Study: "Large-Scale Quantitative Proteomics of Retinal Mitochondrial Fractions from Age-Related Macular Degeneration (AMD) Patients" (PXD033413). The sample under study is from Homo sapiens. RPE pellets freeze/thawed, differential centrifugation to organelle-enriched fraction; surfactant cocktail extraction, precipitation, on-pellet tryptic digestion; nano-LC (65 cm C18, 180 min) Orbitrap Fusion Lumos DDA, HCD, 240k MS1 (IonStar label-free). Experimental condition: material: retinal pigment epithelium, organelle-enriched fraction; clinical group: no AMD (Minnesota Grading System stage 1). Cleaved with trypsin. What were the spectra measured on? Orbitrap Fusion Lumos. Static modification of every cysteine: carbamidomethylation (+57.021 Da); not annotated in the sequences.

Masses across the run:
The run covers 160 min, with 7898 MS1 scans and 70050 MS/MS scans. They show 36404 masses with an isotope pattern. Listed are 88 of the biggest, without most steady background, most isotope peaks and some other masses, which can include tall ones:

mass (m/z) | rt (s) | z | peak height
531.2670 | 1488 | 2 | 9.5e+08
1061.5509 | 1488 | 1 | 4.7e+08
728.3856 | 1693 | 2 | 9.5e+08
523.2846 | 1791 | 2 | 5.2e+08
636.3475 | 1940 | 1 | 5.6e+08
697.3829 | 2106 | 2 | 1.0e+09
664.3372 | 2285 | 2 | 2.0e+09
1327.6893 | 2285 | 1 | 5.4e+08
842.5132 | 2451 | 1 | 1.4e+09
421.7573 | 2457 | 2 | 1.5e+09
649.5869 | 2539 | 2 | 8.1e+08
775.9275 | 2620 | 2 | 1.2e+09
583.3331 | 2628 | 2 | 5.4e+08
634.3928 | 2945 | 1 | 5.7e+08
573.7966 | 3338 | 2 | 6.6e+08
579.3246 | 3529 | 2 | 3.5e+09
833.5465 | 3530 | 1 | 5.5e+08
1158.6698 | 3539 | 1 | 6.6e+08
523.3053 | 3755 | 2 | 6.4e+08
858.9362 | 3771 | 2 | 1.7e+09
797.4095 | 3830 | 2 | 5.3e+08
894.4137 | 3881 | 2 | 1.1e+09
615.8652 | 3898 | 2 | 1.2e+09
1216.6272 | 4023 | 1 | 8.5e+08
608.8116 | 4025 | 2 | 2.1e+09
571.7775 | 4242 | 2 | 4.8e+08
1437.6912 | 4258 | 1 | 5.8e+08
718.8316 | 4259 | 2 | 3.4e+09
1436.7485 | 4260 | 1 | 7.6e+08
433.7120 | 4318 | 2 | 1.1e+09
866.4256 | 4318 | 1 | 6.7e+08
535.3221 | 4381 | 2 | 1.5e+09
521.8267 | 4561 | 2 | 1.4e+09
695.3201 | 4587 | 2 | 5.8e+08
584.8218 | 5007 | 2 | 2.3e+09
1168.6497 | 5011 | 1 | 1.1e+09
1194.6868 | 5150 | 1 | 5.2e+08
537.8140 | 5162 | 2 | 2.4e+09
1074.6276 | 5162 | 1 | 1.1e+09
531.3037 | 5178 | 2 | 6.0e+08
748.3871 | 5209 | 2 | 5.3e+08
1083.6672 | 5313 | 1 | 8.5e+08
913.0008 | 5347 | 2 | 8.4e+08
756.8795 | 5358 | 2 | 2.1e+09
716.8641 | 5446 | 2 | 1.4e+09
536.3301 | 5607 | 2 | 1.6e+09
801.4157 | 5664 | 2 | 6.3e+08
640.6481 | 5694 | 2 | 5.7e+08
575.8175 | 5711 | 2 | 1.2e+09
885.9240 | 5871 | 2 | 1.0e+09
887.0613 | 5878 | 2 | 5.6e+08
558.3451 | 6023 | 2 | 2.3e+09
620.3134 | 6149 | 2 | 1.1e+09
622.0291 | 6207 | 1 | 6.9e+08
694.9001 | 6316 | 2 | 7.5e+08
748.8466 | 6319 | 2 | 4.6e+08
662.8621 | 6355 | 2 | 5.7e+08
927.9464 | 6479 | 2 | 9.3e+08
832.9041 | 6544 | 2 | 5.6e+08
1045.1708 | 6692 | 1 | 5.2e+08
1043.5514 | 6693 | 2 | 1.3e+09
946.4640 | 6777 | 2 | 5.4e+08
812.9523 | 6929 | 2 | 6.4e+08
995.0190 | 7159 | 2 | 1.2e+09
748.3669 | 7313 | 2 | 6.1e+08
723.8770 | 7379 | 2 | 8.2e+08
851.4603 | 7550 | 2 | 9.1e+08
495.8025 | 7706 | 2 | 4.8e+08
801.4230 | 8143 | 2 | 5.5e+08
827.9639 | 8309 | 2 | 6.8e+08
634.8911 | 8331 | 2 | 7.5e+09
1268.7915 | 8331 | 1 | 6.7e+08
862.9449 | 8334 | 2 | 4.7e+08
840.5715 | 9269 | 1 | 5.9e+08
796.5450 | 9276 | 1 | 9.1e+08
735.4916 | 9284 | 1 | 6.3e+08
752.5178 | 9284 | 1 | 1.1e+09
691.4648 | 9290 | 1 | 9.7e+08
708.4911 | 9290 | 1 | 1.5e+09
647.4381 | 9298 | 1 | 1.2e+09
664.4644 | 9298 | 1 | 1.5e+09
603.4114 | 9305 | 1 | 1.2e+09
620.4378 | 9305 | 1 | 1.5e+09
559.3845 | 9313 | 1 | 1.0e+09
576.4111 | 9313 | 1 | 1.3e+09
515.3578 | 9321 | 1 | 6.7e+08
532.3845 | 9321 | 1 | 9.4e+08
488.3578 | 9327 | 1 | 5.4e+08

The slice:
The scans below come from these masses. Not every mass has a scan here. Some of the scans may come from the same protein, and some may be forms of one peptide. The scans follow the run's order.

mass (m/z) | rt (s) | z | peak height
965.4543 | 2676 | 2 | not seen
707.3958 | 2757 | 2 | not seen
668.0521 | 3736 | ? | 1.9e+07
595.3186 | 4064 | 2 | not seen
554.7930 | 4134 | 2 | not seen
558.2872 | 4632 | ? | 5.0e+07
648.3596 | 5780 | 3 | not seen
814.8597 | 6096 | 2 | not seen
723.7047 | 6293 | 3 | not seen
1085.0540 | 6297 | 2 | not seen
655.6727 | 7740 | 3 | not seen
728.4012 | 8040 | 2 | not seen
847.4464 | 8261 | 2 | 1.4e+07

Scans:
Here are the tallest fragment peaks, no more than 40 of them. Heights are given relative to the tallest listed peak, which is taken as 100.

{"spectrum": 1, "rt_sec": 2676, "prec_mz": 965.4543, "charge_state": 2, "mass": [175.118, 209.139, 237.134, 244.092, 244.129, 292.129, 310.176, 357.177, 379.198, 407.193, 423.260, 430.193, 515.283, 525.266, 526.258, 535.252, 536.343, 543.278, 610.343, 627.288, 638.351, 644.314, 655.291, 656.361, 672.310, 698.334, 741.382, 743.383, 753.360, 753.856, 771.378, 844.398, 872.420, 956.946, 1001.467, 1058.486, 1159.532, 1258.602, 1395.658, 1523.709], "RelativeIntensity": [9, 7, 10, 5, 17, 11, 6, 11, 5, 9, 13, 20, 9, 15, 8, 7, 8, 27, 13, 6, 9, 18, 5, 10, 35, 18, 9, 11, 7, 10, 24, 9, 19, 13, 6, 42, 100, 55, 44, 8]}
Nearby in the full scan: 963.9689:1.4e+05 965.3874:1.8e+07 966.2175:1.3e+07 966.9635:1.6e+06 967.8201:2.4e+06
Rank 1: SGVYQHVTGEMMGGHAIR (prob. 0.99)
Protein: Cathepsin B (CTSB, P07858)
Ion assignments:
y1	175.118
int(HV-CO)	209.139
int(HV)	237.134
b3	244.129
int(YQ)	292.129
a4	379.198
b4	407.193
b5	535.252
y6	610.343
a6	644.314
b6-NH3	655.291
b6	672.310
y13++	698.334
y7	741.382
a7	743.383
b7-H2O	753.360
y14-NH3++	753.856
b7	771.378
b8	872.420
prec-NH3++	956.946
y9	1001.467
b10	1058.486
y11	1159.532
y12	1258.602
y13	1395.658
y14	1523.709

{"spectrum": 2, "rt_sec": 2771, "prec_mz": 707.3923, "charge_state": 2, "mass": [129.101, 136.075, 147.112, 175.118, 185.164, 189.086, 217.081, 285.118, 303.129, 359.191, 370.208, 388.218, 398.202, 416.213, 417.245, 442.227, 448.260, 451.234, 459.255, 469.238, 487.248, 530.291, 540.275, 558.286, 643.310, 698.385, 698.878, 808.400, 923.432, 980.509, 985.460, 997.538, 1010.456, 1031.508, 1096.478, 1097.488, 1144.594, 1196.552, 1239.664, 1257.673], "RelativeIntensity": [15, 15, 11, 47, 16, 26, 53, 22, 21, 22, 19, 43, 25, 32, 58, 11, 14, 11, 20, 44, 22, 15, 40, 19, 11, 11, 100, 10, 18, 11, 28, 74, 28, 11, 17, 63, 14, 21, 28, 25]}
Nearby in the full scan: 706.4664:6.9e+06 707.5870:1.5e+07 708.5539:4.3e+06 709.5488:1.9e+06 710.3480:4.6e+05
Rank 1: RLLGSVQQDLER (prob. 0.90)
Protein: Pre-B-cell leukemia transcription factor-interacting protein 1 (PBXIP1, Q96AQ6)
Ion assignments:
y1	175.118
y3	417.245
prec-H2O++	698.385
prec-NH3++	698.878
b9-NH3	980.509
b9	997.538
y9	1031.508
y10	1144.594
b11	1239.664
y11	1257.673

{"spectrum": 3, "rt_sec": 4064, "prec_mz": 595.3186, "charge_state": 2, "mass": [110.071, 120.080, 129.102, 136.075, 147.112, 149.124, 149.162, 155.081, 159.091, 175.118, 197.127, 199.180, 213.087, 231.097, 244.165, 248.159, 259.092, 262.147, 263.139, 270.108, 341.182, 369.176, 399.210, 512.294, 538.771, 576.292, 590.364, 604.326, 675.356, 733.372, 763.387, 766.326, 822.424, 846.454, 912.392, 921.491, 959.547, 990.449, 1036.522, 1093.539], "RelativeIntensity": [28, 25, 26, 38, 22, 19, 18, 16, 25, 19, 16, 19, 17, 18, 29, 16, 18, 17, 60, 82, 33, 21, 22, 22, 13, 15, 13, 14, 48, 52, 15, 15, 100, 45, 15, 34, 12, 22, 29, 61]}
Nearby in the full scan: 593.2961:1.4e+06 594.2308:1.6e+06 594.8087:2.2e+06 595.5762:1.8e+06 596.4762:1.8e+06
Rank 1: ETIIEELNTK (prob. 0.99)
Protein: A-kinase anchor protein 9 (AKAP9, Q99996)
Ion assignments:
y1-H2O	129.102
y1	147.112
b2-H2O	213.087
b2	231.097
y2	248.159
y5	604.326
y6	733.372
y7	846.454
y8	959.547

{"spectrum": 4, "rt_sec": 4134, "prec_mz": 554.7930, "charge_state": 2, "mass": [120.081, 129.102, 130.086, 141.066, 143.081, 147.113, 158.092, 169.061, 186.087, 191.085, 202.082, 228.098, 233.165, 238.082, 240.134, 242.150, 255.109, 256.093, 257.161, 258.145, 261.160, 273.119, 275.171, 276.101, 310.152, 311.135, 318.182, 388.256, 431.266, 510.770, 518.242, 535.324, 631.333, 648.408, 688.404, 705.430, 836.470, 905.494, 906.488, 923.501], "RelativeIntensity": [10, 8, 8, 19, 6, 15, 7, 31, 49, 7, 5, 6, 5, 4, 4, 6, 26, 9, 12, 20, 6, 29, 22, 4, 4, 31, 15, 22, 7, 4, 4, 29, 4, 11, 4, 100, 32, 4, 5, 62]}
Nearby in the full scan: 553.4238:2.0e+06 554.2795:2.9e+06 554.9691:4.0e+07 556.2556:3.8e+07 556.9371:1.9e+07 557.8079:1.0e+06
Rank 1: ANSMGLFLQK (prob. 0.99)
Protein: Squalene synthase (FDFT1, P37268)
Ion assignments:
Imm-F	120.081
y1-H2O	129.102
y1-NH3	130.086
y1	147.113
a2	158.092
b2-NH3	169.061
b2	186.087
int(NS)	202.082
int(LF-CO)	233.165
int(LQ)	242.150
b3-H2O	255.109
b3-NH3	256.093
y2-H2O	257.161
y2-NH3	258.145
int(LF)	261.160
b3	273.119
y2	275.171
int(SMG)	276.101
int(GLF)	318.182
y3	388.256
int(GLFL)	431.266
y4	535.324
y5	648.408
y6-NH3	688.404
y6	705.430
y7	836.470
y8-H2O	905.494
y8	923.501

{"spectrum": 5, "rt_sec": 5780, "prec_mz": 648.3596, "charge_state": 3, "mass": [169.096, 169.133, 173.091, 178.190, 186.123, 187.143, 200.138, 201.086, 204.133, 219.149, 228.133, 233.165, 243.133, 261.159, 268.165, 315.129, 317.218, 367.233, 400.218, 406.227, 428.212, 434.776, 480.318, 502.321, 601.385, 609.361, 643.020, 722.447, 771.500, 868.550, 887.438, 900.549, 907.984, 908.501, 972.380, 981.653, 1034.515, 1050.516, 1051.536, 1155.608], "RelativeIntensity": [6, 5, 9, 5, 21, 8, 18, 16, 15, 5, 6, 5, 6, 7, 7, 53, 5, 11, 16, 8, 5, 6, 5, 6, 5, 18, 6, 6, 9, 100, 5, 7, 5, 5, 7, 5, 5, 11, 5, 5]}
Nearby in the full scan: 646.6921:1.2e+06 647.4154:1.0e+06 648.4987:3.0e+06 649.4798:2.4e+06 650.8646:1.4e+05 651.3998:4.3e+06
Rank 1: KGELTQEEKELLEVIGK (prob. 0.90)
Protein: Ankyrin repeat and MYND domain-containing protein 2 (ANKMY2, Q8IV38)
Ion assignments:
b2-NH3	169.096
b2	186.123
y2	204.133
y3	317.218
y7	771.500
y8	900.549
y16++	907.984
Probably mixed in: AENIPAVVIEIK, 2+, precursor 648.38. Ions: b2 201.086, b3 315.129, b4 428.212, y4 502.321, y5 601.385, y8 868.550

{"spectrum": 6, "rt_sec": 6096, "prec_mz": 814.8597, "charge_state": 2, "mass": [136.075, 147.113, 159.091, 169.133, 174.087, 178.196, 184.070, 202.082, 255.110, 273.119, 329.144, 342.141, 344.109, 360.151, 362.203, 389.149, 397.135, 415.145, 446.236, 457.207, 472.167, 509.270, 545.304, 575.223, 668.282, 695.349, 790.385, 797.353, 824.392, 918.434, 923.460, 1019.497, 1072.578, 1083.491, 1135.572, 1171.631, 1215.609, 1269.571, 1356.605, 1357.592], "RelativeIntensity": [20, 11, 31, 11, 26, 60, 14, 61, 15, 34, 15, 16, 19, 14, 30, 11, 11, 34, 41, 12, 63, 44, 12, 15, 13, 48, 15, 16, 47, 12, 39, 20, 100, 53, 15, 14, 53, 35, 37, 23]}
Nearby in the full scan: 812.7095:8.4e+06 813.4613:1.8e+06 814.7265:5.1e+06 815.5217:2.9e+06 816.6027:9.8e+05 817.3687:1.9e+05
Rank 1: NSASWCVEWFNTK (prob. 0.99)
Protein: E3 ubiquitin/ISG15 ligase TRIM25 (TRIM25, Q14258)
Ion assignments:
y1	147.113
Imm-W	159.091
a2	174.087
b2-H2O	184.070
b2	202.082
b3-H2O	255.110
b3	273.119
b4-H2O	342.141
b4	360.151
y3	362.203
int(CVE)	389.149
y4	509.270
y5	695.349
y6	824.392
y7	923.460
y8	1083.491
y9	1269.571
y10	1356.605

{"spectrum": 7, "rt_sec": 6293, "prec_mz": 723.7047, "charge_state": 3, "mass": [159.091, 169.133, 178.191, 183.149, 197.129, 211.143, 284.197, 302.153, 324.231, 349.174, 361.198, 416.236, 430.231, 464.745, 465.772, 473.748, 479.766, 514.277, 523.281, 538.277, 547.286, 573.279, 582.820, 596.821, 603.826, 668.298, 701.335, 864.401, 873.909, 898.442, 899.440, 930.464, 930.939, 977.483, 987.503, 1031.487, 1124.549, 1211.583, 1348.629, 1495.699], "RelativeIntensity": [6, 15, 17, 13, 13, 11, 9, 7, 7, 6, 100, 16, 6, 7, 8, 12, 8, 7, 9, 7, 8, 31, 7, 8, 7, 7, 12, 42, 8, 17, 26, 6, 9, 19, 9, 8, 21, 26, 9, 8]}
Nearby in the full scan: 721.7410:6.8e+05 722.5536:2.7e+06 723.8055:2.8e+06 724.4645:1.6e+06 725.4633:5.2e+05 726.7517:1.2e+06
Rank 1: VPLLHNFHSFLYQPDWR (prob. 0.99)
Protein: Squalene synthase (FDFT1, P37268)
Ion assignments:
Imm-W	159.091
a2	169.133
int(PL-CO)	183.149
b2	197.129
int(PL)	211.143
int(PLL)	324.231
y2	361.198
b8++	479.766
b9-H2O++	514.277
b9++	523.281
y4	573.279
b10++	596.821
y5	701.335
y6	864.401
y13++	873.909
y7	977.483
y8	1124.549
y9	1211.583
y10	1348.629
y11	1495.699

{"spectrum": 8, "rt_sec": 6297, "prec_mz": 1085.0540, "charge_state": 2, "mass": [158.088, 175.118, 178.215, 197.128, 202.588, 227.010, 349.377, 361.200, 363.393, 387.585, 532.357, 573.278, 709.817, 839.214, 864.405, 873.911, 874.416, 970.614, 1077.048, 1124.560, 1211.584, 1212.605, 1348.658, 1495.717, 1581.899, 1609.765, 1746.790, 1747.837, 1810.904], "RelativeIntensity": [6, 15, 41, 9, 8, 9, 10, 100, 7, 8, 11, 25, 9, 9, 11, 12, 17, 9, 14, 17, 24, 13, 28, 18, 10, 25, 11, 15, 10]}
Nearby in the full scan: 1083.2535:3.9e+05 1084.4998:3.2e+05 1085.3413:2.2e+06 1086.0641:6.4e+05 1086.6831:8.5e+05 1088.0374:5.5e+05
Same neutral mass as scan 7, in a different charge state and at about the same time. Recurring here: that scan's y2, y4, y6, y8, y9, y10, y11 and y13++.
Rank 1: VPLLHNFHSFLYQPDWR (prob. 0.99)
Protein: Squalene synthase (FDFT1, P37268)
Ion assignments:
y1	175.118
b2	197.128
y2	361.200
y4	573.278
y6	864.405
y13++	873.911
y13++ M+1	874.416
y8	1124.560
y9	1211.584
y10	1348.658
y11	1495.717
y12	1609.765
y13	1746.790

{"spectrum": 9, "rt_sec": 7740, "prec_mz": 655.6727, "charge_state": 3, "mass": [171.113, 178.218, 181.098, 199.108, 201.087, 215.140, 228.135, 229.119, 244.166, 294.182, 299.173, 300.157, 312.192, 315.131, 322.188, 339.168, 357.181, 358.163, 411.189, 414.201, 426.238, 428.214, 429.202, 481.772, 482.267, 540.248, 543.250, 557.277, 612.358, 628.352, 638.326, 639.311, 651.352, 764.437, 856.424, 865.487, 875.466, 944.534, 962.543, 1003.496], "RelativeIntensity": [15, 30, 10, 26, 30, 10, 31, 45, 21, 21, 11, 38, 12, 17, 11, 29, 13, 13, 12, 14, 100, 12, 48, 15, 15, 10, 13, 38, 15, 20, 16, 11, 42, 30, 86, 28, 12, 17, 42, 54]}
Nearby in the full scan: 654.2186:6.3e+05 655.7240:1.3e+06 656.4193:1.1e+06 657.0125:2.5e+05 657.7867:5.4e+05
Rank 1: DRQVLEDFPTISLEFR (prob. 0.90)
Protein: Squalene synthase (FDFT1, P37268)
Ion assignments:
int(PTI-H2O)	294.182
int(PTI)	312.192
y2	322.188
int(LED)	358.163
y8++	481.772
b5	612.358
y5	651.352
y6	764.437
b7	856.424
y7	865.487
y8-H2O	944.534
y8	962.543
b8	1003.496

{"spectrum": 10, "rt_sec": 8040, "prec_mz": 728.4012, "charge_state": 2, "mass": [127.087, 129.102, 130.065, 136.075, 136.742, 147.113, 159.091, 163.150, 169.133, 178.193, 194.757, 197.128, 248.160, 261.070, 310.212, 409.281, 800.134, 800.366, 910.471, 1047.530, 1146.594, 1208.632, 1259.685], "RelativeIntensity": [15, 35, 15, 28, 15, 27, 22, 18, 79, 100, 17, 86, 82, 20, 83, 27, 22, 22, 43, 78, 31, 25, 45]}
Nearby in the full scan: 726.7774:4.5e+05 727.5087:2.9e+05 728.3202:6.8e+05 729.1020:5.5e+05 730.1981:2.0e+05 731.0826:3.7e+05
Rank 1: PVLVHTFWIDTK (prob. 0.99)
Protein: Metaxin-1 (MTX1, Q13505)
Ion assignments:
y1-H2O	129.102
y1	147.113
Imm-W	159.091
a2	169.133
b2	197.128
y2	248.160
b3	310.212
b4	409.281
y7	910.471
y8	1047.530
y9	1146.594
b10	1208.632
y10	1259.685

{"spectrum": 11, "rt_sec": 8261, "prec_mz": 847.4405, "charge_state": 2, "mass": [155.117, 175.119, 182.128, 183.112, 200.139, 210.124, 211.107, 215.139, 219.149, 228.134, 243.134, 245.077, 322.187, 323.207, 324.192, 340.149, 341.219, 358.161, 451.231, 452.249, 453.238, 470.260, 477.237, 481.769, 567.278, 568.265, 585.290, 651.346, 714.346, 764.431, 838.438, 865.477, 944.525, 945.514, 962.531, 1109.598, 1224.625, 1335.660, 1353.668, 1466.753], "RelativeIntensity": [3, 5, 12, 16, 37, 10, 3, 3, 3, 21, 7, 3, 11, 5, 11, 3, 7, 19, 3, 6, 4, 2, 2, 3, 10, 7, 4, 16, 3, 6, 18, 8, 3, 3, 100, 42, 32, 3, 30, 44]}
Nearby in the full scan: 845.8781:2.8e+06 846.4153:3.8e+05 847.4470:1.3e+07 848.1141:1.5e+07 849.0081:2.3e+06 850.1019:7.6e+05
Relative to scan 9, the neutral mass is about 271.13 Da lighter. Recurring here: scan 9's y2, y5, y6, y7, y8 and y8++. Shifted by that mass: scan 9's b7 to 585.290 (b5 here).
Rank 1: QVLEDFPTISLEFR (prob. 0.99)
Protein: Squalene synthase (FDFT1, P37268)
Ion assignments:
y1	175.119
a2	200.139
b2-H2O	210.124
b2-NH3	211.107
int(TI)	215.139
b2	228.134
int(LE)	243.134
int(ED)	245.077
y2	322.187
b3-H2O	323.207
b3-NH3	324.192
int(LED-H2O)	340.149
b3	341.219
int(LED)	358.161
y3	451.231
b4-H2O	452.249
b4-NH3	453.238
b4	470.260
int(SLEF)	477.237
y8++	481.769
b5-H2O	567.278
b5-NH3	568.265
b5	585.290
y5	651.346
b6-H2O	714.346
y6	764.431
prec-H2O++	838.438
y7	865.477
y8-H2O	944.525
y8	962.531
y9	1109.598
y10	1224.625
y11-H2O	1335.660
y11	1353.668
y12	1466.753

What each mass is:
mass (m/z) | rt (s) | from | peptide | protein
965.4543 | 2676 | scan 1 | SGVYQHVTGEMMGGHAIR | CTSB
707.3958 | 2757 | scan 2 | RLLGSVQQDLER | PBXIP1
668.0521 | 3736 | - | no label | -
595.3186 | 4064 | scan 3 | ETIIEELNTK | AKAP9
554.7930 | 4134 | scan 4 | ANSMGLFLQK | FDFT1
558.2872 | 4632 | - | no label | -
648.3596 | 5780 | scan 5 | KGELTQEEKELLEVIGK | ANKMY2
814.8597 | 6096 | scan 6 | NSASWCVEWFNTK | TRIM25
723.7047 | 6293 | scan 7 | VPLLHNFHSFLYQPDWR | FDFT1
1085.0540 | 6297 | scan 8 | VPLLHNFHSFLYQPDWR | FDFT1
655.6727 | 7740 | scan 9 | DRQVLEDFPTISLEFR | FDFT1
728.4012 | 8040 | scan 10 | PVLVHTFWIDTK | MTX1
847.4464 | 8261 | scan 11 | QVLEDFPTISLEFR | FDFT1

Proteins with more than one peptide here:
- Scans 4, 7, 8, 9 and 11: 4 peptides of Squalene synthase (FDFT1, P37268). These scans cover residues 94-110, 118-133 and 204-213 of its 417 residues.